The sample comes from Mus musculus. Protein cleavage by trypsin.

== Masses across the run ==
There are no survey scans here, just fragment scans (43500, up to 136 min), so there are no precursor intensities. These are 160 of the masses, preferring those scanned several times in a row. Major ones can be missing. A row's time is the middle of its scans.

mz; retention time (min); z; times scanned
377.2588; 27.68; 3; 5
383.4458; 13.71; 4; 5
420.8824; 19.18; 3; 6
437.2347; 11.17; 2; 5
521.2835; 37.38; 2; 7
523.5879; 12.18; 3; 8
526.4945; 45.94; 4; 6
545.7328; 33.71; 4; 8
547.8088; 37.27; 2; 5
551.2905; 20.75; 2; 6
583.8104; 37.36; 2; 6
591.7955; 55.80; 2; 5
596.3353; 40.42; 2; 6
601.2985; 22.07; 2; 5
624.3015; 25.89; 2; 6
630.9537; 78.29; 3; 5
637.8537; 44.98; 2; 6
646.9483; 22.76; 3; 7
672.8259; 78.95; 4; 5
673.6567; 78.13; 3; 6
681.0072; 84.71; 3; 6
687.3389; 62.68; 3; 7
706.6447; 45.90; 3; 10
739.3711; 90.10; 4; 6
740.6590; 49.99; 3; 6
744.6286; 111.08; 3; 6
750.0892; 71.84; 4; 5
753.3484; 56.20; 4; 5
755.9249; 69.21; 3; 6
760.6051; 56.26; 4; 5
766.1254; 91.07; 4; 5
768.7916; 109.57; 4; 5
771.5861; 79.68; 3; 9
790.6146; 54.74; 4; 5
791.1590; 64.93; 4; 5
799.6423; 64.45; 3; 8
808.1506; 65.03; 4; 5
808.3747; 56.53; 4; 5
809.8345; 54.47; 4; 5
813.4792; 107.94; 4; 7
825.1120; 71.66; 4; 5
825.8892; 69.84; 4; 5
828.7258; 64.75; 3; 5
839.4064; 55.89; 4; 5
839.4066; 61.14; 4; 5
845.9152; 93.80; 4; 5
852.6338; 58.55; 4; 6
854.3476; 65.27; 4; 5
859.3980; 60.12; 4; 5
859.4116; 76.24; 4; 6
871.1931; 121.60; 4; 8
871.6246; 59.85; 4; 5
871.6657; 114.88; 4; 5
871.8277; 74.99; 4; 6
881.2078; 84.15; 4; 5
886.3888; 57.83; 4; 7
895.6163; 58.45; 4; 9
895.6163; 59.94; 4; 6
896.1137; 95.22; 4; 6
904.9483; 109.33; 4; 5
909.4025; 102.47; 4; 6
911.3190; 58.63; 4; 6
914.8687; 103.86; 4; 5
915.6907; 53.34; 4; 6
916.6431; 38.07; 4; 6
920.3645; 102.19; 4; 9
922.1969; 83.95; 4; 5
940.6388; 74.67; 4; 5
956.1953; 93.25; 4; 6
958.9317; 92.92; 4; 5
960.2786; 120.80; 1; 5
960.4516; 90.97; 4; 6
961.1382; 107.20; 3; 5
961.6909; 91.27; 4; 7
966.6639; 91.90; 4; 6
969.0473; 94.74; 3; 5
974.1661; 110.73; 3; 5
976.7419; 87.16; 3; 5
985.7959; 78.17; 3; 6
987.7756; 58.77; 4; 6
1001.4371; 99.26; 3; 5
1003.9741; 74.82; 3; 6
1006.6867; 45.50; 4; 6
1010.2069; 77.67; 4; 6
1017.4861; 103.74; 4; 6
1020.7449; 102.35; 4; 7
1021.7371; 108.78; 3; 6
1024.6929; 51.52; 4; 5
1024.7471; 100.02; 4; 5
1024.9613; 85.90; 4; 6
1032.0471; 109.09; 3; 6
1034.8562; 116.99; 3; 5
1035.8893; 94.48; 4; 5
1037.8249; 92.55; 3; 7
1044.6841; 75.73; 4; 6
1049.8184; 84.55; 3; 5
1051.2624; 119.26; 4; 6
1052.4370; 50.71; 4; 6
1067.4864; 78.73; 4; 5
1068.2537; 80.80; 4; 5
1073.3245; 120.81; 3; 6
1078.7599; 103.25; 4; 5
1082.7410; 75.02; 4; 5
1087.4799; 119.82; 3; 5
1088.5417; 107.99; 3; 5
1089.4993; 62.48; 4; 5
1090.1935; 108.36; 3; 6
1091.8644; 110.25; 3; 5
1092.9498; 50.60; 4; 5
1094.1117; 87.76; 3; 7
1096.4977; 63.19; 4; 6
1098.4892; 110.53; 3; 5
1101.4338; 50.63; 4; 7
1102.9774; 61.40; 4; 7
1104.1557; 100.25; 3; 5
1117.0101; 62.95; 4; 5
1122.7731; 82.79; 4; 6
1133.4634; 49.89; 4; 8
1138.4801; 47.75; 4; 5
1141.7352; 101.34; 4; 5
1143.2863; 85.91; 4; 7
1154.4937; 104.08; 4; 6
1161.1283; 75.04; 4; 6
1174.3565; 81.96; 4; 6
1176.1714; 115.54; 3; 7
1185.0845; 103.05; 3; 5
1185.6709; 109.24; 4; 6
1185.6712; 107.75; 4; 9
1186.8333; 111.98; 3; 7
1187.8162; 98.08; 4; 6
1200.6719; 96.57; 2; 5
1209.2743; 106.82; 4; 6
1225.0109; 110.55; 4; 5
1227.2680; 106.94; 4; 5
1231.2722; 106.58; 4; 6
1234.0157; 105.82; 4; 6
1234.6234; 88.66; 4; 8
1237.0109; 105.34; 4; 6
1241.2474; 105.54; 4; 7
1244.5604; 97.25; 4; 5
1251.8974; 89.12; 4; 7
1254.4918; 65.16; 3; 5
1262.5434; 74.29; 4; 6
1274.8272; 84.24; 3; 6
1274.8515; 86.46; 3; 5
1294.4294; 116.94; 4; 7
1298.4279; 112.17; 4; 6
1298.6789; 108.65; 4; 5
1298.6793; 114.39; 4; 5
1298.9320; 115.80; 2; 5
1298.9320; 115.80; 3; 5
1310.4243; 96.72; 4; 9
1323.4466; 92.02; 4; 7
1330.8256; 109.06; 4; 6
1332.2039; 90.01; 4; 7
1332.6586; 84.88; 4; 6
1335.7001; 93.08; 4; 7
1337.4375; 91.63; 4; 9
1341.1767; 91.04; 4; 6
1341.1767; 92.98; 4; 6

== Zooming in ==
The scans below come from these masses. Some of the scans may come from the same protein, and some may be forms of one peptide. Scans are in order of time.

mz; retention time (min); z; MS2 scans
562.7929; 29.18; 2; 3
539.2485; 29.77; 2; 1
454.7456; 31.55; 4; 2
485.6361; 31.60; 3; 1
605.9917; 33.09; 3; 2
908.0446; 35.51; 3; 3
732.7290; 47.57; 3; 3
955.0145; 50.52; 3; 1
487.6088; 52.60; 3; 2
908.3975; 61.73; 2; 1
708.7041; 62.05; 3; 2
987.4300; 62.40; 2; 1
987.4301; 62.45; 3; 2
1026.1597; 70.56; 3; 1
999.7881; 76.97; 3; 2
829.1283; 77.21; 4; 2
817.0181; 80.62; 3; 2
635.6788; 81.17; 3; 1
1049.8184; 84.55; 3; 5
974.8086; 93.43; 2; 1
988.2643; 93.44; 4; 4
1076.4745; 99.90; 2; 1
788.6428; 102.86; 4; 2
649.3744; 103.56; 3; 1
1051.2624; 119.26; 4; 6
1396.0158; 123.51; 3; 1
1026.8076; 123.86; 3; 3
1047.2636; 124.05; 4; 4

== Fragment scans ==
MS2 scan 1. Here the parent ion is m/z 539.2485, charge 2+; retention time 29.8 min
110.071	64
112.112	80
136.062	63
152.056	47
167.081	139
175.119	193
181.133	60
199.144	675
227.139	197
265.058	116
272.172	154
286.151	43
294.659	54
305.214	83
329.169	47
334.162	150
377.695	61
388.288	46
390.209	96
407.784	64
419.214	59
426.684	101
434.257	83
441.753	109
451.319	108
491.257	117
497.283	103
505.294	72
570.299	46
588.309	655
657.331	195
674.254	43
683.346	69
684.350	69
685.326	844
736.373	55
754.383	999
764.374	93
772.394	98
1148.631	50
Assignment: (tmtpro)-EAS(ph)GSSR (25%); (tmtpro)-EASGSS(ph)R (25%); (tmtpro)-EASGS(ph)SR (10%)
The peaks do not settle the modification site.
Identified fragments, taking the likeliest candidate:
* 175.119 = y1
* 434.257 = b1
* 305.214 = whole tag
* 505.294 = b2

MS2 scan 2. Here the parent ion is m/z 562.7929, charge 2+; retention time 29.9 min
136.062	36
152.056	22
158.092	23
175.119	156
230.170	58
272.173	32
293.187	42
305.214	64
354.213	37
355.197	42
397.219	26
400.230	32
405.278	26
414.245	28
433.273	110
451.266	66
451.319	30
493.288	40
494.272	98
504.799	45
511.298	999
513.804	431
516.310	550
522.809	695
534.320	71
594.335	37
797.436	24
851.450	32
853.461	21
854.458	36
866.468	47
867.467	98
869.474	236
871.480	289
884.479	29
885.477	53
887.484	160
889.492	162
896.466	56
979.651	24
Assignment: (tmtpro)-QT(ph)PPAAR (99%)
Identified fragments:
* 511.298 = y5
* 516.310 = b2-H3PO4
* 513.804 = precursor-H3PO4++
* 175.119 = y1
* 433.273 = b1
* 494.272 = y5-NH3
* 305.214 = whole tag
* 594.335 = y6-H3PO4
* 414.245 = y4
* 397.219 = y4-NH3
* 405.278 = a1
* 158.092 = y1-NH3

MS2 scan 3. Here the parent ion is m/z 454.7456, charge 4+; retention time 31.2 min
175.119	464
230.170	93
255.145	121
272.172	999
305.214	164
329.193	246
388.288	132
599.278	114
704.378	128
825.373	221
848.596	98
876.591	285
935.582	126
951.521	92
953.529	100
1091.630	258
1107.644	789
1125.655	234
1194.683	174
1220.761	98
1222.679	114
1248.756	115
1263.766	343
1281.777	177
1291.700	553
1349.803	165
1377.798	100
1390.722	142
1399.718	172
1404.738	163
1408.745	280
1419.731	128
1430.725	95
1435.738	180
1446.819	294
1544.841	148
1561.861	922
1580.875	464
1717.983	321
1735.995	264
Assignment: (tmtpro)-RK(tmtpro)PEEES(ph)PR (99%)
Identified fragments:
* 272.172 = y2
* 175.119 = y1
* 1446.819 = b7-H3PO4
* 876.591 = b2-NH3
* 825.373 = y7-H3PO4
* 1349.803 = a6
* 305.214 = whole tag
* 255.145 = y2-NH3
* 1248.756 = b5
* 599.278 = y5-H3PO4
* 1377.798 = b6
* 1220.761 = a5

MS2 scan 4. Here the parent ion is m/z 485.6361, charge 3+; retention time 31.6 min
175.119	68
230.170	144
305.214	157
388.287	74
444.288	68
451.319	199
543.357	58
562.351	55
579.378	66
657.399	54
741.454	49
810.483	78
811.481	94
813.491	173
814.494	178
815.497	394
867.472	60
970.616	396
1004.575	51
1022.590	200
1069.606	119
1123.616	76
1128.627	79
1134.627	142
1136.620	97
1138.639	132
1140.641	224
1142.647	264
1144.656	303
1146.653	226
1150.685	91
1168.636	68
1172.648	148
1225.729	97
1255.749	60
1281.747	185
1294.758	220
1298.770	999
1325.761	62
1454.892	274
Assignment: (tmtpro)-RVNTTQK(tmtpro) (90%)
Identified fragments:
* 1454.892 = precursor
* 451.319 = y1
* 305.214 = whole tag
* 579.378 = y2
* 543.357 = b2-NH3
* 562.351 = y2-NH3
* 657.399 = b3-NH3
* 1004.575 = b6

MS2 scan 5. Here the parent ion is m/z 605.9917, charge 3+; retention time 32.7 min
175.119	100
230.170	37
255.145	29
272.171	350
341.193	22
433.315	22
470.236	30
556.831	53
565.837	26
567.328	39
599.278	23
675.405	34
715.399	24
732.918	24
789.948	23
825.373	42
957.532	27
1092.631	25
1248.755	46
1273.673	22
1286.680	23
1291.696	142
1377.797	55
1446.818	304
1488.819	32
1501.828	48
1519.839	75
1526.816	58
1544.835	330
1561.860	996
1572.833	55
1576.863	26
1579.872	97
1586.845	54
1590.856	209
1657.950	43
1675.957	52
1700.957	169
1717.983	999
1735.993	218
The same neutral mass as scan 3, at another charge, but 2 min later. The peaks in common include scan 3's b5, b6, y1 and y2.
Assignment: (tmtpro)-RK(tmtpro)PEEES(ph)PR (99%)
Identified fragments:
* 272.171 = y2
* 1446.818 = b7-H3PO4
* 175.119 = y1
* 1526.816 = b7-H2O
* 1377.797 = b6
* 1248.755 = b5
* 825.373 = y7-H3PO4
* 470.236 = y4-H3PO4
* 255.145 = y2-NH3
* 599.278 = y5-H3PO4
* 341.193 = y3-H3PO4
* 433.315 = a1

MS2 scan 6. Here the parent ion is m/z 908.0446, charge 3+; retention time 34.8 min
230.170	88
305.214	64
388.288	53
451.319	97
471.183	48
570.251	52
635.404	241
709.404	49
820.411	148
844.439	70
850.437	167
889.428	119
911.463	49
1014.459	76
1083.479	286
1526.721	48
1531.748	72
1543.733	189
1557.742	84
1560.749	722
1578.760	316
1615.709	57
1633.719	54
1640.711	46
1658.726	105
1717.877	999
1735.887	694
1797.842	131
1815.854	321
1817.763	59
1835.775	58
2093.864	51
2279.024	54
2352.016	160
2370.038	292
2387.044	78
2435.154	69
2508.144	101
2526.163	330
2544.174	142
Assignment: (tmtpro)-DREDS(ph)PERC(cam)S(ph)DSDEEK(tmtpro) (75%); (tmtpro)-DREDS(ph)PERC(cam)SDS(ph)DEEK(tmtpro) (15%)
The peaks do not settle the modification site.
Identified fragments, taking the likeliest candidate:
* 820.411 = b4
* 889.428 = b5-H3PO4
* 451.319 = y1
* 305.214 = whole tag
* 709.404 = y3
* 911.463 = y5

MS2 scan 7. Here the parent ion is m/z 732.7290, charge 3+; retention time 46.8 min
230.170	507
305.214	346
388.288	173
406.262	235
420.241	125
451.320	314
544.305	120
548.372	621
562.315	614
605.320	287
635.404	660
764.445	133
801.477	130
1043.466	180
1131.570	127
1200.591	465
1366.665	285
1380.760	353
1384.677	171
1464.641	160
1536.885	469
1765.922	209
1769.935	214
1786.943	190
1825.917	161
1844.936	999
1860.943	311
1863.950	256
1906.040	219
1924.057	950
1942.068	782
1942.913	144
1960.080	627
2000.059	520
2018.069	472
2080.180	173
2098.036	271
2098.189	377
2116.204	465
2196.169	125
Assignment: (tmtpro)-TSS(ph)PNK(tmtpro)EESPK(tmtpro) (80%); (tmtpro)-TS(ph)SPNK(tmtpro)EESPK(tmtpro) (15%)
The peaks do not settle the modification site.
Identified fragments, taking the likeliest candidate:
* 635.404 = y3
* 548.372 = y2
* 562.315 = b3-H3PO4
* 1536.885 = y8
* 305.214 = whole tag
* 451.320 = y1
* 406.262 = b1
* 764.445 = y4
* 2196.169 = precursor

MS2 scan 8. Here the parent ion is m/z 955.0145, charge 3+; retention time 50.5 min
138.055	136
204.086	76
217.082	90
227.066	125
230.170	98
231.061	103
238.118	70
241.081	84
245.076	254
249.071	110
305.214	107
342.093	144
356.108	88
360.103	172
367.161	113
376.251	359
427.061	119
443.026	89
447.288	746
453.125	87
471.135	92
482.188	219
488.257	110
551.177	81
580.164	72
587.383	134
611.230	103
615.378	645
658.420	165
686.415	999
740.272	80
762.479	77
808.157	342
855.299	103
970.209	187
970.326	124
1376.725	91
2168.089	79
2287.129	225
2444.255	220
Assignment: none found

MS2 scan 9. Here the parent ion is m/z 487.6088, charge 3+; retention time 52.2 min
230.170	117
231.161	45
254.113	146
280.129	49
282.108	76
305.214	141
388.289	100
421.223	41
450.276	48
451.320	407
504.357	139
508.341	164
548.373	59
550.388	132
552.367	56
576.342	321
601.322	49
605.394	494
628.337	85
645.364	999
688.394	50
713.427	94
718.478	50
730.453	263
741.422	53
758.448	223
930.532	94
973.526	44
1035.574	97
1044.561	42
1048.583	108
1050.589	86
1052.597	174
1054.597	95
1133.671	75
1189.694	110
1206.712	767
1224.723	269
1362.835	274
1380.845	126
Assignment: (tmtpro)-RDS(ph)LPGK(tmtpro) (99%)
Identified fragments:
* 645.364 = b3-H3PO4
* 605.394 = y3
* 451.320 = y1
* 576.342 = b2
* 758.448 = b4-H3PO4
* 508.341 = y2
* 305.214 = whole tag
* 718.478 = y4
* 231.161 = b1++

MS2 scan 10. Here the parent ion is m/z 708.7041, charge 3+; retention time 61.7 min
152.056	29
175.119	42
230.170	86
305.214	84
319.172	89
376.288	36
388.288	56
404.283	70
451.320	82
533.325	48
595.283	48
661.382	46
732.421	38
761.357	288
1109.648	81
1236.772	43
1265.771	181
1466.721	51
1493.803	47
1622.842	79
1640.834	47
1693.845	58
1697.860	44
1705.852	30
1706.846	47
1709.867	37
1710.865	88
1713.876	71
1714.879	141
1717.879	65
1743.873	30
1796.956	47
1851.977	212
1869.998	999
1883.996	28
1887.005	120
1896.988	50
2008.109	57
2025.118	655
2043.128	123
Assignment: (tmtpro)-VEQATK(tmtpro)PS(ph)FESGR (98%)
Identified fragments:
* 761.357 = y7-H3PO4
* 1265.771 = b6
* 319.172 = y3
* 305.214 = whole tag
* 1622.842 = y12-H3PO4
* 404.283 = b1
* 533.325 = b2
* 595.283 = y5
* 1493.803 = y11-H3PO4
* 661.382 = b3
* 175.119 = y1
* 732.421 = b4
* 376.288 = a1

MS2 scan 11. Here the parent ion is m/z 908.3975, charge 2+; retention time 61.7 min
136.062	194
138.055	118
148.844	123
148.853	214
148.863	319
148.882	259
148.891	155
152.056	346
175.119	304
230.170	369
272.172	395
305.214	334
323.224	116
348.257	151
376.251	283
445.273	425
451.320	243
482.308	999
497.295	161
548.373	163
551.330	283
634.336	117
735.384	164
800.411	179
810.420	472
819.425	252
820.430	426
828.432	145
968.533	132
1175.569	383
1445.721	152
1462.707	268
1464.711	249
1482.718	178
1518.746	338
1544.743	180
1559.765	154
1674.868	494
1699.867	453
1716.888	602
Assignment: (tmtpro)-AS(ph)PEEPGDS(ph)PPLR (98%)
Identified fragments:
* 482.308 = y4
* 820.430 = y8-H3PO4
* 445.273 = b2-H3PO4
* 1175.569 = y11-H3PO4
* 305.214 = whole tag
* 175.119 = y1
* 376.251 = b1
* 551.330 = y5-H3PO4
* 800.411 = b5-H3PO4
* 348.257 = a1

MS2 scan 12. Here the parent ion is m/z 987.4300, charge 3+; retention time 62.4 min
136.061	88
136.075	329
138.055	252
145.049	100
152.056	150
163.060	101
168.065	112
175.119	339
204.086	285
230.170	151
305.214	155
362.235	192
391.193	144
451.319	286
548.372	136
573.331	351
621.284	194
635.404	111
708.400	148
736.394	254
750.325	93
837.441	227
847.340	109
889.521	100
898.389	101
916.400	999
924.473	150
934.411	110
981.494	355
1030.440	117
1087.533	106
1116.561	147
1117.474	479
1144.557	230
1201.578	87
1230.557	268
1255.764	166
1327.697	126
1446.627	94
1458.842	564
Assignment: (tmtpro)-GPNYTSGYGTNSELSNPS(ph)ETESER (95%); (tmtpro)-GPNYTSGYGTNSELS(ph)NPSETESER (5%)
The peaks do not settle the modification site.
Identified fragments, taking the likeliest candidate:
* 916.400 = y8-H3PO4
* 1117.474 = y10-H3PO4
* 981.494 = b7
* 573.331 = b3
* 175.119 = y1
* 136.075 = immonium Y
* 1230.557 = y11-H3PO4
* 736.394 = b4
* 1144.557 = b8
* 837.441 = b5
* 621.284 = y5
* 362.235 = b1
* 305.214 = whole tag
* 924.473 = b6
* 708.400 = a4
* 1116.561 = a8
* 391.193 = y3
* 1030.440 = y9-H3PO4
* 1446.627 = y13-H3PO4
* 750.325 = y6
* 1201.578 = b9

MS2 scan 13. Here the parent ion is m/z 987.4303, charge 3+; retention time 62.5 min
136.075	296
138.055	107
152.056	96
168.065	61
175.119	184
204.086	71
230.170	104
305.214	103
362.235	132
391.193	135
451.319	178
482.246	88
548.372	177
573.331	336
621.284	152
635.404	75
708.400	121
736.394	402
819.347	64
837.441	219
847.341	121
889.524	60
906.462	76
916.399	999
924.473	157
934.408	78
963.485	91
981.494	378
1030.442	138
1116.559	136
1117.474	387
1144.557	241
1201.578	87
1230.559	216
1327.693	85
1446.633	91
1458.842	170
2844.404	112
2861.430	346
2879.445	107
Same precursor as scan 12 and at about the same time. The peaks in common include scan 12's b5, b6, b7, b8, b9, y1, y3 and y5.
Assignment: (tmtpro)-GPNYTSGYGTNSELSNPS(ph)ETESER (98%)
Identified fragments:
* 916.399 = y8-H3PO4
* 736.394 = b4
* 1117.474 = y10-H3PO4
* 981.494 = b7
* 573.331 = b3
* 136.075 = immonium Y
* 1144.557 = b8
* 837.441 = b5
* 1230.559 = y11-H3PO4
* 175.119 = y1
* 924.473 = b6
* 621.284 = y5
* 1030.442 = y9-H3PO4
* 1116.559 = a8
* 391.193 = y3
* 362.235 = b1
* 708.400 = a4
* 305.214 = whole tag
* 963.485 = b7-H2O
* 1446.633 = y13-H3PO4
* 1201.578 = b9
* 906.462 = b6-H2O
* 819.347 = y7-H3PO4

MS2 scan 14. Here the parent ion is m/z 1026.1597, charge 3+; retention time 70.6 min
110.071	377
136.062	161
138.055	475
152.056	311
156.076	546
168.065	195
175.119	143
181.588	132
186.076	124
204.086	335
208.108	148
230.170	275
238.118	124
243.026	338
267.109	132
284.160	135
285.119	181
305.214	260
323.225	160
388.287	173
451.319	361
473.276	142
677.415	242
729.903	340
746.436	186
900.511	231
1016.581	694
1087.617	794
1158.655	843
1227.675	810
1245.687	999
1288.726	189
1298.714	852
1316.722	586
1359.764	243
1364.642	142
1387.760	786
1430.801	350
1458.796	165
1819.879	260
Assignment: (tmtpro)-RPAASSAAAASAAASS(ph)PAGGGGEAQELLEH (80%); (tmtpro)-RPAASSAAAASAAAS(ph)SPAGGGGEAQELLEH (10%)
The peaks do not settle the modification site.
Identified fragments, taking the likeliest candidate:
* 1245.687 = b11
* 1298.714 = b12-H2O
* 1158.655 = b10
* 1227.675 = b11-H2O
* 1087.617 = b9
* 1387.760 = b13
* 1016.581 = b8
* 1316.722 = b12
* 156.076 = y1
* 110.071 = immonium H
* 1430.801 = a14
* 729.903 = b14++
* 305.214 = whole tag
* 1359.764 = a13
* 1288.726 = a12
* 285.119 = y2
* 1458.796 = b14
* 1364.642 = y14
* 473.276 = b7++
* 267.109 = y2-H2O

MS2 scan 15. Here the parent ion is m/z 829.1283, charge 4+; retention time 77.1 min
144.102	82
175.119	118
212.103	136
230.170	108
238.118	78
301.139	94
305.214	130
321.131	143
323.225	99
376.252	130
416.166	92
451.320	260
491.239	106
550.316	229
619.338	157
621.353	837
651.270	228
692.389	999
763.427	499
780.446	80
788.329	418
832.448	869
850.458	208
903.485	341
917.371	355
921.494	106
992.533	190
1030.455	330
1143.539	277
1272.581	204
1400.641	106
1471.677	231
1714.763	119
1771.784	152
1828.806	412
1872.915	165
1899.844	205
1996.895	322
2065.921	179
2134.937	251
Assignment: (tmtpro)-SSAAAASAAASS(ph)PAGGGGEAQELLEHC(cam)GVC(cam)R (80%); (tmtpro)-SSAAAASAAAS(ph)SPAGGGGEAQELLEHC(cam)GVC(cam)R (15%)
The peaks do not settle the modification site.
Identified fragments, taking the likeliest candidate:
* 692.389 = b5
* 832.448 = b7-H2O
* 621.353 = b4
* 763.427 = b6
* 788.329 = y6
* 1828.806 = y17
* 917.371 = y7
* 903.485 = b8-H2O
* 1030.455 = y8
* 1996.895 = y19
* 1143.539 = y9
* 1471.677 = y12
* 550.316 = b3
* 651.270 = y5
* 850.458 = b7
* 1899.844 = y18
* 1272.581 = y10
* 992.533 = b9
* 2065.921 = y20-H3PO4
* 1771.784 = y16
* 305.214 = whole tag
* 1714.763 = y15
* 175.119 = y1
* 1400.641 = y11
* 491.239 = y4
* 921.494 = b8

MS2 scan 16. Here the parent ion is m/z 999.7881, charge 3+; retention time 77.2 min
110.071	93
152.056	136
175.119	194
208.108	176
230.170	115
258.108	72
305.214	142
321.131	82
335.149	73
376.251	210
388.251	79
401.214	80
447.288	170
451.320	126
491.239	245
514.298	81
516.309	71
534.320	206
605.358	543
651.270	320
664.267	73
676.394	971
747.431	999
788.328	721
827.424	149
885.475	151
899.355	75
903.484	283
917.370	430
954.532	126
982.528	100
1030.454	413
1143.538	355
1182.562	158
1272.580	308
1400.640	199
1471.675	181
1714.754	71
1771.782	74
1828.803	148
Assignment: (tmtpro)-AASAAASS(ph)PAGGGGEAQELLEHC(cam)GVC(cam)R (80%); (tmtpro)-AASAAAS(ph)SPAGGGGEAQELLEHC(cam)GVC(cam)R (15%)
The peaks do not settle the modification site.
Identified fragments, taking the likeliest candidate:
* 747.431 = b6
* 676.394 = b5
* 788.328 = y6
* 605.358 = b4
* 917.370 = y7
* 1030.454 = y8
* 1143.538 = y9
* 651.270 = y5
* 1272.580 = y10
* 903.484 = b8-H3PO4
* 491.239 = y4
* 376.251 = b1
* 534.320 = b3
* 1400.640 = y11
* 175.119 = y1
* 1471.675 = y12
* 447.288 = b2
* 1828.803 = y17
* 305.214 = whole tag
* 110.071 = immonium H
* 899.355 = y7-H2O
* 1771.782 = y16
* 335.149 = y2
* 258.108 = int(QE)
* 516.309 = b3-H2O
* 1714.754 = y15

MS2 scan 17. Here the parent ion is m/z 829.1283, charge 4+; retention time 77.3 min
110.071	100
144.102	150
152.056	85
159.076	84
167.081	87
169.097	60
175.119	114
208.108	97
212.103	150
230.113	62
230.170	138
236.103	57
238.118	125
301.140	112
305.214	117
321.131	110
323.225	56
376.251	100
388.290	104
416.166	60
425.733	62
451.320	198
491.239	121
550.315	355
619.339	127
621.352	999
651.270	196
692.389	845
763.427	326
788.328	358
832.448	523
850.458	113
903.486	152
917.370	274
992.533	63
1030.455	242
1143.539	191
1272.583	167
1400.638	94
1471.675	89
Assignment: (tmtpro)-SSAAAASAAASS(ph)PAGGGGEAQELLEHC(cam)GVC(cam)R (75%); (tmtpro)-SSAAAASAAAS(ph)SPAGGGGEAQELLEHC(cam)GVC(cam)R (25%)
The peaks do not settle the modification site.
Identified fragments, taking the likeliest candidate:
* 621.352 = b4
* 692.389 = b5
* 832.448 = b7-H2O
* 788.328 = y6
* 550.315 = b3
* 763.427 = b6
* 917.370 = y7
* 1030.455 = y8
* 651.270 = y5
* 1143.539 = y9
* 1272.583 = y10
* 903.486 = b8-H2O
* 212.103 = int(SAA-H2O)
* 491.239 = y4
* 305.214 = whole tag
* 175.119 = y1
* 850.458 = b7
* 110.071 = immonium H
* 1400.638 = y11
* 1471.675 = y12
* 159.076 = int(SA)
* 992.533 = b9
* 230.113 = int(SAA)
* 169.097 = int(PA)

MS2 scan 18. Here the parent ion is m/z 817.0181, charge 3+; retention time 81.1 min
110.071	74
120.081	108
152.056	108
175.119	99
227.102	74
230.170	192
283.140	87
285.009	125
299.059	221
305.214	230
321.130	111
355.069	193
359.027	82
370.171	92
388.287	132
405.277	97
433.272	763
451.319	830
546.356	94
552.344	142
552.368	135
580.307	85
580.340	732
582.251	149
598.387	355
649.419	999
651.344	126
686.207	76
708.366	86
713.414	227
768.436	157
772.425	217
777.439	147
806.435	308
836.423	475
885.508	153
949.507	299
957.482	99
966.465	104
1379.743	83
Assignment: (tmtpro)-QFPEC(cam)DS(ph)DEDEDFK(tmtpro) (99%)
Identified fragments:
* 451.319 = y1
* 433.272 = b1
* 580.340 = b2
* 598.387 = y2
* 806.435 = b4
* 305.214 = whole tag
* 713.414 = y3
* 552.344 = a2
* 120.081 = immonium F
* 966.465 = b5
* 957.482 = y5
* 405.277 = a1
* 227.102 = int(PE)

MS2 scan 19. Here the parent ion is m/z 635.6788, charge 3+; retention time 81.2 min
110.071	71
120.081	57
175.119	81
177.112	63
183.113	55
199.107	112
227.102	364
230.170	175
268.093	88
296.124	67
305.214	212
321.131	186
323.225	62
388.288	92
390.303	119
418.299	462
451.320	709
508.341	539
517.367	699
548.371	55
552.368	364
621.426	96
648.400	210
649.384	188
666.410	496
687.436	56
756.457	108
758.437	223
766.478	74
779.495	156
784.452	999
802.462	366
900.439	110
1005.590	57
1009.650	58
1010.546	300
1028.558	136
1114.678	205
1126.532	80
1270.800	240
Assignment: (tmtpro)-LVTS(ph)DPEINTK(tmtpro) (70%); (tmtpro)-LVT(ph)SDPEINTK(tmtpro) (30%)
The peaks do not settle the modification site.
Identified fragments, taking the likeliest candidate:
* 451.320 = y1
* 517.367 = b2
* 666.410 = y3
* 418.299 = b1
* 802.462 = b5-H3PO4
* 552.368 = y2
* 227.102 = int(PE)
* 305.214 = whole tag
* 648.400 = y3-H2O
* 649.384 = y3-NH3
* 779.495 = y4
* 1028.558 = b7-H3PO4
* 390.303 = a1
* 199.107 = int(PE-CO)
* 900.439 = b5
* 1126.532 = b7
* 1005.590 = y6
* 687.436 = b4-H3PO4

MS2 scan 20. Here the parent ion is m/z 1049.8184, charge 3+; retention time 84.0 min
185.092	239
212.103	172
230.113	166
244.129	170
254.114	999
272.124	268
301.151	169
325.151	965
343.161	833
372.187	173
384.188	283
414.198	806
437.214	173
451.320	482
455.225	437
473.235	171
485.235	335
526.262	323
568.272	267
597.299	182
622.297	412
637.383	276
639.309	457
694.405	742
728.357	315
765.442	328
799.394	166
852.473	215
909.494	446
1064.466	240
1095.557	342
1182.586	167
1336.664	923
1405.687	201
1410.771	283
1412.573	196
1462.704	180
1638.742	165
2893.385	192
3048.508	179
Assignment: (ac)-AASAAATAAASAATAASAASGS(ph)PGSGEGSAGGEK(tmtpro) (70%); (ac)-AASAAATAAAS(ph)AATAASAASGSPGSGEGSAGGEK(tmtpro) (15%); (ac)-AASAAATAAASAAT(ph)AASAASGSPGSGEGSAGGEK(tmtpro) (5%); (ac)-AASAAATAAASAATAAS(ph)AASGSPGSGEGSAGGEK(tmtpro) (5%)
The peaks do not settle the modification site.
Identified fragments, taking the likeliest candidate:
* 254.114 = b3-H2O
* 325.151 = b4-H2O
* 1336.664 = y12
* 343.161 = b4
* 414.198 = b5
* 694.405 = y4
* 451.320 = y1
* 639.309 = b8-H2O
* 909.494 = y7
* 1095.557 = y9
* 485.235 = b6
* 765.442 = y5
* 728.357 = b9
* 637.383 = y3
* 272.124 = b3
* 568.272 = b7-H2O
* 185.092 = b2
* 852.473 = y6
* 1405.687 = y13-H3PO4
* 1462.704 = y14-H3PO4
* 212.103 = int(ASA-H2O)
* 244.129 = a3
* 301.151 = int(ASAA)
* 1182.586 = y10
* 230.113 = int(ASA)
* 799.394 = b10

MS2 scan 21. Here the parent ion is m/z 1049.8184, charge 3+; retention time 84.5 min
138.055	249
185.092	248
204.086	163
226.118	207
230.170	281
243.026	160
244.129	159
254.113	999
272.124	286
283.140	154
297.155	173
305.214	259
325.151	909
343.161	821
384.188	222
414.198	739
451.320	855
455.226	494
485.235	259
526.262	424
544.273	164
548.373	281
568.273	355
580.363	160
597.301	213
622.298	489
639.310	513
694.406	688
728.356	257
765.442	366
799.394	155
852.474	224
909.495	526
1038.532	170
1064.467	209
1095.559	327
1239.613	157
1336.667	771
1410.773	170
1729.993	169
Assignment: (ac)-AASAAATAAASAATAASAASGS(ph)PGSGEGSAGGEK(tmtpro) (35%); (ac)-AASAAATAAAS(ph)AATAASAASGSPGSGEGSAGGEK(tmtpro) (30%); (ac)-AASAAATAAASAAT(ph)AASAASGSPGSGEGSAGGEK(tmtpro) (10%); (ac)-AASAAATAAASAATAAS(ph)AASGSPGSGEGSAGGEK(tmtpro) (10%)
The peaks do not settle the modification site.
Identified fragments, taking the likeliest candidate:
* 254.113 = b3-H2O
* 325.151 = b4-H2O
* 451.320 = y1
* 343.161 = b4
* 1336.667 = y12
* 414.198 = b5
* 694.406 = y4
* 909.495 = y7
* 639.310 = b8-H2O
* 765.442 = y5
* 568.273 = b7-H2O
* 1095.559 = y9
* 272.124 = b3
* 485.235 = b6
* 305.214 = whole tag
* 728.356 = b9
* 185.092 = b2
* 852.474 = y6
* 1038.532 = y8
* 580.363 = y2
* 244.129 = a3
* 1239.613 = y11
* 799.394 = b10

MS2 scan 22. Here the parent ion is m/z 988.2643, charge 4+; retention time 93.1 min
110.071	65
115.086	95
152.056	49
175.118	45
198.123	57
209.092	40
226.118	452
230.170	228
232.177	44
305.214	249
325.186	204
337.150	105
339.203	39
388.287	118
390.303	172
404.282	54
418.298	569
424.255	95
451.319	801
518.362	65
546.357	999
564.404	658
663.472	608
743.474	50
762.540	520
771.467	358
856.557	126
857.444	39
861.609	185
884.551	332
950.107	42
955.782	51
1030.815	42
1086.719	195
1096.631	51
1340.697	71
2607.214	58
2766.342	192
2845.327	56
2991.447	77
Assignment: (tmtpro)-IQPQLPDEDGNHS(ph)DK(tmtpro)EDEQPQVVVLK(tmtpro) (99%)
Identified fragments:
* 546.357 = b2
* 451.319 = y1
* 564.404 = y2
* 663.472 = y3
* 418.298 = b1
* 762.540 = y4
* 226.118 = int(QP)
* 771.467 = b4
* 884.551 = b5
* 305.214 = whole tag
* 325.186 = int(PQV)
* 1086.719 = y7
* 2766.342 = b19-H3PO4
* 861.609 = y5
* 390.303 = a1
* 856.557 = a5
* 424.255 = int(PQVV)
* 2991.447 = b21-H3PO4
* 1340.697 = b9
* 110.071 = immonium H
* 518.362 = a2
* 2607.214 = b17
* 198.123 = int(QP-CO)
* 1096.631 = b7
* 743.474 = a4
* 339.203 = int(PQL)

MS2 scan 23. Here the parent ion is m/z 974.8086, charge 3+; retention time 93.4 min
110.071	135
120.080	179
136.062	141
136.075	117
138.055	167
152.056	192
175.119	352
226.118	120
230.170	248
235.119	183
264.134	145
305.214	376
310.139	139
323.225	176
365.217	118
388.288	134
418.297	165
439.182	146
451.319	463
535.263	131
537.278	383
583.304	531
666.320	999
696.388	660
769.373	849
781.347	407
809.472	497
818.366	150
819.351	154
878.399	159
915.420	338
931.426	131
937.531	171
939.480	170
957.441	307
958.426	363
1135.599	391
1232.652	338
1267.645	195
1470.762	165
Assignment: (tmtpro)-YDLIQNSESPAS(ph)PPVAVPHSWSR via the M+1 peak (75%); (tmtpro)-YDLIQNSES(ph)PASPPVAVPHSWSR via the M+1 peak (20%)
The peaks do not settle the modification site.
Identified fragments, taking the likeliest candidate:
* 769.373 = y6
* 696.388 = b3
* 583.304 = b2
* 809.472 = b4
* 1135.599 = y10
* 305.214 = whole tag
* 175.119 = y1
* 1232.652 = y11
* 1267.645 = b8
* 235.119 = int(PH)
* 937.531 = b5
* 939.480 = y8
* 110.071 = immonium H
* 535.263 = y4
* 365.217 = int(PPVA)
* 136.075 = immonium Y

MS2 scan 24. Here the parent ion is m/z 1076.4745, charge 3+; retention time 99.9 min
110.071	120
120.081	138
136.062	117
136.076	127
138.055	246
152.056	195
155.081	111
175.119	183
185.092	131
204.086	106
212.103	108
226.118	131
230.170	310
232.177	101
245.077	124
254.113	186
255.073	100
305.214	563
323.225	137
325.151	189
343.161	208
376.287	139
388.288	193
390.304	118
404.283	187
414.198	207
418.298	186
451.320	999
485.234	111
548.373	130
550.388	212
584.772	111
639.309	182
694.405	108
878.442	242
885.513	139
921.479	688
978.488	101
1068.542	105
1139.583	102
Assignment: (ac)-AASAAATAAASAATAASAASGS(ph)PGSGEGS(ph)AGGEK(tmtpro) (15%); (ac)-AASAAATAAAS(ph)AATAASAASGSPGSGEGS(ph)AGGEK(tmtpro) (10%); (ac)-AASAAAT(ph)AAASAATAASAASGSPGSGEGS(ph)AGGEK(tmtpro) (5%)
The peaks do not settle the modification site.
Identified fragments, taking the likeliest candidate:
* 451.320 = y1
* 305.214 = whole tag
* 343.161 = b4
* 414.198 = b5
* 325.151 = b4-H2O
* 254.113 = b3-H2O
* 639.309 = b8-H2O
* 185.092 = b2
* 485.234 = b6
* 694.405 = y4

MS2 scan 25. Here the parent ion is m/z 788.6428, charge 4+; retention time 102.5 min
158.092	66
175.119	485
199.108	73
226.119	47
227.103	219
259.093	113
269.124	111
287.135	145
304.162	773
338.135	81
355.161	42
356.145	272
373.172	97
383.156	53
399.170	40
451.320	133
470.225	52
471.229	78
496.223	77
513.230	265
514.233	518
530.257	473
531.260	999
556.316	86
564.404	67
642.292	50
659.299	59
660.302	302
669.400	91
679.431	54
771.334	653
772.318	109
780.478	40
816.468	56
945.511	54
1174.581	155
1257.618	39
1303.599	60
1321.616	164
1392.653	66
Assignment: (tmtpro)-HNLFEDNM(ox)ALPSESVS(ph)SLTDLK(tmtpro) (30%); (tmtpro)-HNLFEDNM(ox)ALPS(ph)ESVSSLTDLK(tmtpro) (20%); (tmtpro)-HNLFEDNM(ox)ALPSES(ph)VSSLTDLK(tmtpro) (20%); (tmtpro)-HNLFEDNM(ox)ALPSESVSS(ph)LTDLK(tmtpro) (15%)
The peaks do not settle the modification site.
Identified fragments, taking the likeliest candidate:
* 1321.616 = b8
* 1174.581 = b7
* 451.320 = y1
* 669.400 = b3
* 556.316 = b2
* 564.404 = y2
* 1392.653 = b9
* 1303.599 = b8-H2O
* 816.468 = b4
* 679.431 = y3
* 945.511 = b5
* 780.478 = y4
* 1257.618 = b8-CH4SO

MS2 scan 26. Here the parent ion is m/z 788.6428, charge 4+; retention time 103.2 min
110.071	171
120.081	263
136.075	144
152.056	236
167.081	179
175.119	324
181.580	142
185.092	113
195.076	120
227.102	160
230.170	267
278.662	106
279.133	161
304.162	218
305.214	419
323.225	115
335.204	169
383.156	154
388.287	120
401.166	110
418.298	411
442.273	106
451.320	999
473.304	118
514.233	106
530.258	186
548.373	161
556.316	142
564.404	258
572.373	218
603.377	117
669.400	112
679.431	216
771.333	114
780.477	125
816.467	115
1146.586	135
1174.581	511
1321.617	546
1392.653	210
Assignment: (tmtpro)-HNLFEDNM(ox)ALPSESVS(ph)SLTDLK(tmtpro) (30%); (tmtpro)-HNLFEDNM(ox)ALPS(ph)ESVSSLTDLK(tmtpro) (25%); (tmtpro)-HNLFEDNM(ox)ALPSES(ph)VSSLTDLK(tmtpro) (20%); (tmtpro)-HNLFEDNM(ox)ALPSESVSS(ph)LTDLK(tmtpro) (20%)
The peaks do not settle the modification site.
Identified fragments, taking the likeliest candidate:
* 451.320 = y1
* 1321.617 = b8
* 1174.581 = b7
* 305.214 = whole tag
* 120.081 = immonium F
* 564.404 = y2
* 679.431 = y3
* 1392.653 = b9
* 167.081 = int(PS-H2O)
* 110.071 = immonium H
* 335.204 = b3++
* 556.316 = b2
* 1146.586 = a7
* 780.477 = y4
* 816.467 = b4
* 185.092 = int(PS)
* 669.400 = b3
* 401.166 = int(PSES)
* 278.662 = b2++
* 442.273 = b1

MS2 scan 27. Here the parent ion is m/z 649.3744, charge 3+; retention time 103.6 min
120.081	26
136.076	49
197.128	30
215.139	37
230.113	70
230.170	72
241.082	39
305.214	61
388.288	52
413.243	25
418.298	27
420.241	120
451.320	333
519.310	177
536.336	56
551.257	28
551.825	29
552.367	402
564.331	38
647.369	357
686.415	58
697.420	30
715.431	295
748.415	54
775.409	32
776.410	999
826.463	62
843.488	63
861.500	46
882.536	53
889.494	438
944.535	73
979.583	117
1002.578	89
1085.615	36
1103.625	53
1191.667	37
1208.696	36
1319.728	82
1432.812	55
Assignment: (tmtpro)-DVQELLTQYTK(tmtpro) (99%)
Identified fragments:
* 776.410 = b4
* 889.494 = b5
* 552.367 = y2
* 647.369 = b3
* 451.320 = y1
* 715.431 = y3
* 519.310 = b2
* 420.241 = b1
* 1002.578 = b6
* 944.535 = y5
* 230.113 = int(TQ)
* 843.488 = y4
* 826.463 = y4-NH3
* 305.214 = whole tag
* 748.415 = a4
* 1103.625 = b7
* 136.076 = immonium Y
* 861.500 = a5
* 215.139 = int(LT)
* 1085.615 = b7-H2O
* 197.128 = int(LT-H2O)
* 697.420 = y3-H2O
* 413.243 = y4-H2O++

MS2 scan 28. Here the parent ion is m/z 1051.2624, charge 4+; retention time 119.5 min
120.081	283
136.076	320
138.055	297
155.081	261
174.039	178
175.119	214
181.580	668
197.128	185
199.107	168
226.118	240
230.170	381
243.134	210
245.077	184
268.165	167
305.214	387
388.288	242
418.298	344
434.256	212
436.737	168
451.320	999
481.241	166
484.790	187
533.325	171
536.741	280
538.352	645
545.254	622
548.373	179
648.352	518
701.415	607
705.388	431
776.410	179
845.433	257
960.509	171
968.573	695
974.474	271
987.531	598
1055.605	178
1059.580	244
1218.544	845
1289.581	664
Assignment: (tmtpro)-LDDQS(ph)EDEALELEGPLIM(ox)PGSGSIYSSPGLYSK(tmtpro) (90%)
Identified fragments:
* 451.320 = y1
* 1218.544 = b8-H3PO4
* 968.573 = y6
* 1289.581 = b9-H3PO4
* 538.352 = y2
* 701.415 = y3
* 648.352 = b3
* 305.214 = whole tag
* 418.298 = b1
* 136.076 = immonium Y
* 974.474 = b6-H3PO4
* 155.081 = int(GP)
* 845.433 = b5-H3PO4
* 243.134 = int(LE)
* 484.790 = y6++
* 245.077 = int(ED)
* 776.410 = b4
* 1055.605 = y7
* 533.325 = b2
* 268.165 = int(GPL)

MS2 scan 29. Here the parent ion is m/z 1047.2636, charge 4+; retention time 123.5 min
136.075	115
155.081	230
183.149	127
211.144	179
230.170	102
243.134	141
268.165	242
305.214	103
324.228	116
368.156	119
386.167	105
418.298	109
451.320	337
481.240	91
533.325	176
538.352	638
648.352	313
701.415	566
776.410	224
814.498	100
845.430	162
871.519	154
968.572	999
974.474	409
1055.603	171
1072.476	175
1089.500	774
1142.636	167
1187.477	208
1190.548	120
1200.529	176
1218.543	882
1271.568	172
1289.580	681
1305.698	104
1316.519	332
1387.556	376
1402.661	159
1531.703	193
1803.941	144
Relative to scan 28, this peptide measures about 16.00 Da lighter. The peaks in common include that scan's b2, b3, b4, y1, y2, y3, y6 and y7.
Assignment: (tmtpro)-LDDQS(ph)EDEALELEGPLIMPGSGSIYSSPGLYSK(tmtpro) (99%)
Identified fragments:
* 968.572 = y6
* 1218.543 = b8-H3PO4
* 1089.500 = b7-H3PO4
* 1289.580 = b9-H3PO4
* 538.352 = y2
* 701.415 = y3
* 974.474 = b6-H3PO4
* 1387.556 = b9
* 451.320 = y1
* 1316.519 = b8
* 648.352 = b3
* 268.165 = int(GPL)
* 155.081 = int(GP)
* 776.410 = b4
* 1187.477 = b7
* 1531.703 = b11-H3PO4
* 211.144 = int(PL)
* 533.325 = b2
* 1055.603 = y7
* 1142.636 = y8
* 845.430 = b5-H3PO4
* 1402.661 = b10-H3PO4
* 871.519 = y5
* 1803.941 = y15
* 243.134 = int(LE)
* 183.149 = int(PL-CO)
* 324.228 = int(PLI)
* 136.075 = immonium Y
* 418.298 = b1
* 386.167 = int(PGSGS)
* 1305.698 = y9
* 305.214 = whole tag
* 814.498 = y4

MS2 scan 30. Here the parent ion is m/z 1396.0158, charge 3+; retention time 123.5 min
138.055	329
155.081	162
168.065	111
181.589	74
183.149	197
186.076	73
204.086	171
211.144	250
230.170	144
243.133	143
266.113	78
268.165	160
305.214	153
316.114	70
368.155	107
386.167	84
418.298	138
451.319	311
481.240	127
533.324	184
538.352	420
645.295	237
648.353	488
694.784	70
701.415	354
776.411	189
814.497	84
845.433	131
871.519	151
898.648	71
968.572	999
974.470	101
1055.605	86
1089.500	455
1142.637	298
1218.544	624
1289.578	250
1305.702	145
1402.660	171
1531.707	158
The same neutral mass as scan 29, in a different charge state and at about the same time. The peaks in common include scan 29's y2, y3, y4, y5, y6, y7, y8 and y9.
Assignment: (tmtpro)-LDDQS(ph)EDEALELEGPLIMPGSGSIYSSPGLYSK(tmtpro) (99%)
Identified fragments:
* 968.572 = y6
* 1218.544 = b8-H3PO4
* 648.353 = b3
* 1089.500 = b7-H3PO4
* 538.352 = y2
* 701.415 = y3
* 451.319 = y1
* 1142.637 = y8
* 1289.578 = b9-H3PO4
* 211.144 = int(PL)
* 183.149 = int(PL-CO)
* 776.411 = b4
* 533.324 = b2
* 1402.660 = b10-H3PO4
* 155.081 = int(GP)
* 268.165 = int(GPL)
* 1531.707 = b11-H3PO4
* 305.214 = whole tag
* 871.519 = y5
* 1305.702 = y9
* 243.133 = int(LE)
* 418.298 = b1
* 845.433 = b5-H3PO4
* 974.470 = b6-H3PO4
* 1055.605 = y7
* 386.167 = int(PGSGS)
* 814.497 = y4
* 316.114 = int(DEA)

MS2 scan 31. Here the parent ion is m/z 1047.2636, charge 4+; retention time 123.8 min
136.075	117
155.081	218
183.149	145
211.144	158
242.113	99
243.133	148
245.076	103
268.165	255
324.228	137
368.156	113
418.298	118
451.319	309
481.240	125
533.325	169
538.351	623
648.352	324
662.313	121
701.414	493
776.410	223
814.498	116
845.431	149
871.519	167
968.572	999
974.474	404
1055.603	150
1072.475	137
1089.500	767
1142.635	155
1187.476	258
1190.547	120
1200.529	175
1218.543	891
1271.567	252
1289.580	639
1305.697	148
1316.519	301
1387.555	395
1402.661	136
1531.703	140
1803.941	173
Same precursor as scan 29 and at about the same time. The peaks in common include that scan's y3, y4, y5, y6, y7, y8, y9 and y15.
Assignment: (tmtpro)-LDDQS(ph)EDEALELEGPLIMPGSGSIYSSPGLYSK(tmtpro) (99%)
Identified fragments:
* 968.572 = y6
* 1218.543 = b8-H3PO4
* 1089.500 = b7-H3PO4
* 1289.580 = b9-H3PO4
* 538.351 = y2
* 701.414 = y3
* 974.474 = b6-H3PO4
* 1387.555 = b9
* 648.352 = b3
* 451.319 = y1
* 1316.519 = b8
* 1187.476 = b7
* 268.165 = int(GPL)
* 776.410 = b4
* 155.081 = int(GP)
* 1803.941 = y15
* 533.325 = b2
* 871.519 = y5
* 211.144 = int(PL)
* 1142.635 = y8
* 1055.603 = y7
* 845.431 = b5-H3PO4
* 243.133 = int(LE)
* 1305.697 = y9
* 183.149 = int(PL-CO)
* 1531.703 = b11-H3PO4
* 324.228 = int(PLI)
* 1402.661 = b10-H3PO4
* 418.298 = b1
* 136.075 = immonium Y
* 814.498 = y4
* 245.076 = int(ED)
* 242.113 = int(PGS)

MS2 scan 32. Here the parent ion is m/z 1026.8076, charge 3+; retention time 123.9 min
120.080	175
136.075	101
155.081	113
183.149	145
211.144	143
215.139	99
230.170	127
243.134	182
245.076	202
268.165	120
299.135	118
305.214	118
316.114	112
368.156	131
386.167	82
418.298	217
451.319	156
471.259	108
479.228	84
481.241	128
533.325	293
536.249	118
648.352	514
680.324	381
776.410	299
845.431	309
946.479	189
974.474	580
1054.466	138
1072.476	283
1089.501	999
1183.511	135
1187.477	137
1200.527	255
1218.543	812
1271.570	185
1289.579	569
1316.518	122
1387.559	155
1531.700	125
Compared with scan 28, the neutral mass is about 1123.62 Da lighter. Recurring here: that scan's b1, b2, b3 and b4.
Assignment: (tmtpro)-LDDQS(ph)EDEALELEGPLIM(ox)PGSGSIY (85%); (tmtpro)-LDDQS(ph)EDEALELEGP(ox)LIMPGSGSIY (5%)
The peaks do not settle the modification site.
Identified fragments, taking the likeliest candidate:
* 1089.501 = b7-H3PO4
* 1218.543 = b8-H3PO4
* 974.474 = b6-H3PO4
* 1289.579 = b9-H3PO4
* 648.352 = b3
* 680.324 = y7
* 845.431 = b5-H3PO4
* 776.410 = b4
* 533.325 = b2
* 418.298 = b1
* 245.076 = int(ED)
* 243.134 = int(LE)
* 1387.559 = b9
* 183.149 = int(PL-CO)
* 211.144 = int(PL)
* 1187.477 = b7
* 1531.700 = b11-H3PO4
* 1316.518 = b8
* 268.165 = int(GPL)
* 305.214 = whole tag
* 299.135 = int(PGSG)
* 155.081 = int(GP)
* 316.114 = int(DEA)
* 136.075 = immonium Y
* 215.139 = int(LE-CO)
* 386.167 = int(PGSGS)

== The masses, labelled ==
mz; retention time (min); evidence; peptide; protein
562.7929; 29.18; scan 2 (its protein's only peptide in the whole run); (tmtpro)-QT(ph)PPAAR; Maged1 (rests on one peptide)
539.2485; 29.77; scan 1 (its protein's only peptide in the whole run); (tmtpro)-EAS(ph)GSSR (only a guess); Chd2, if the peptide is right (rests on one peptide)
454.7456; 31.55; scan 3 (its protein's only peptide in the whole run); (tmtpro)-RK(tmtpro)PEEES(ph)PR; Nasp (rests on one peptide)
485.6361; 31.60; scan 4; (tmtpro)-RVNTTQK(tmtpro); Rpl4
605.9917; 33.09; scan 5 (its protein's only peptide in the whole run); (tmtpro)-RK(tmtpro)PEEES(ph)PR; Nasp (rests on one peptide)
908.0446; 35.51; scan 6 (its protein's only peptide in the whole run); (tmtpro)-DREDS(ph)PERC(cam)S(ph)DSDEEK(tmtpro) (site uncertain); Clint1 (rests on one peptide)
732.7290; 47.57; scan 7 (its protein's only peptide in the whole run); (tmtpro)-TSS(ph)PNK(tmtpro)EESPK(tmtpro) (site uncertain); Papola (rests on one peptide)
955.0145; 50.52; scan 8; unknown; -
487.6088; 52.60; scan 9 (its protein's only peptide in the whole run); (tmtpro)-RDS(ph)LPGK(tmtpro); Kifap3 (rests on one peptide)
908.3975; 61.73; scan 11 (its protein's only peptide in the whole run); (tmtpro)-AS(ph)PEEPGDS(ph)PPLR; Scap (rests on one peptide)
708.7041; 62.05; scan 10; (tmtpro)-VEQATK(tmtpro)PS(ph)FESGR; Rbmxl1 (or a close relative)
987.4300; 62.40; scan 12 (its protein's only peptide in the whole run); (tmtpro)-GPNYTSGYGTNSELSNPS(ph)ETESER (site uncertain); Fxr1 (rests on one peptide)
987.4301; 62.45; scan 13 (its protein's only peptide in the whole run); (tmtpro)-GPNYTSGYGTNSELSNPS(ph)ETESER; Fxr1 (rests on one peptide)
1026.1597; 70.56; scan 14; (tmtpro)-RPAASSAAAASAAASS(ph)PAGGGGEAQELLEH (site uncertain); Trim28
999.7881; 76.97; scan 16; (tmtpro)-AASAAASS(ph)PAGGGGEAQELLEHC(cam)GVC(cam)R (site uncertain); Trim28
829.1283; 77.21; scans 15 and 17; (tmtpro)-SSAAAASAAASS(ph)PAGGGGEAQELLEHC(cam)GVC(cam)R (site uncertain); Trim28
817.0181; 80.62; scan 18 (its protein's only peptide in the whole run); (tmtpro)-QFPEC(cam)DS(ph)DEDEDFK(tmtpro); Septin5 (rests on one peptide)
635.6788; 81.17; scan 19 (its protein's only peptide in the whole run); (tmtpro)-LVTS(ph)DPEINTK(tmtpro) (site uncertain); Nudc (rests on one peptide)
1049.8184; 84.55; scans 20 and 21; (ac)-AASAAATAAASAATAASAASGS(ph)PGSGEGSAGGEK(tmtpro) (site uncertain); Trim28
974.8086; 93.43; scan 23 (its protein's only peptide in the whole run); (tmtpro)-YDLIQNSESPAS(ph)PPVAVPHSWSR via the M+1 peak (site uncertain); Tnrc6c (rests on one peptide)
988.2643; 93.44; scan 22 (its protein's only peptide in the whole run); (tmtpro)-IQPQLPDEDGNHS(ph)DK(tmtpro)EDEQPQVVVLK(tmtpro); Uncharacterized protein KIAA1143 homolog (Q8K039) (rests on one peptide)
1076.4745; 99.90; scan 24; (ac)-AASAAATAAASAATAASAASGS(ph)PGSGEGS(ph)AGGEK(tmtpro) (only a guess); Trim28, if the peptide is right
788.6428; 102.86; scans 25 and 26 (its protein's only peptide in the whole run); (tmtpro)-HNLFEDNM(ox)ALPSESVS(ph)SLTDLK(tmtpro) (site uncertain); Niban1 (rests on one peptide)
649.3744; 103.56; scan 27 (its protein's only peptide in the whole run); (tmtpro)-DVQELLTQYTK(tmtpro); Srp54 (rests on one peptide)
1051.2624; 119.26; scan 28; (tmtpro)-LDDQS(ph)EDEALELEGPLIM(ox)PGSGSIYSSPGLYSK(tmtpro); Fermt2
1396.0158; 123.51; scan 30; (tmtpro)-LDDQS(ph)EDEALELEGPLIMPGSGSIYSSPGLYSK(tmtpro); Fermt2
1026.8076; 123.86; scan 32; (tmtpro)-LDDQS(ph)EDEALELEGPLIM(ox)PGSGSIY (site uncertain); Fermt2
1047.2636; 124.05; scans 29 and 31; (tmtpro)-LDDQS(ph)EDEALELEGPLIMPGSGSIYSSPGLYSK(tmtpro); Fermt2

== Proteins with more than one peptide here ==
- Scans 14, 15, 16, 17, 20 and 21: 4 peptides of Transcription intermediary factor 1-beta (Trim28, Q62318). These scans cover residues 2-70 of its 834 residues. Scan 24 may belong here too.
- Scans 28, 29, 30, 31 and 32: 2 peptides of Fermitin family homolog 2 (Fermt2, Q8CIB5). These scans cover residues 155-187 of its 680 residues.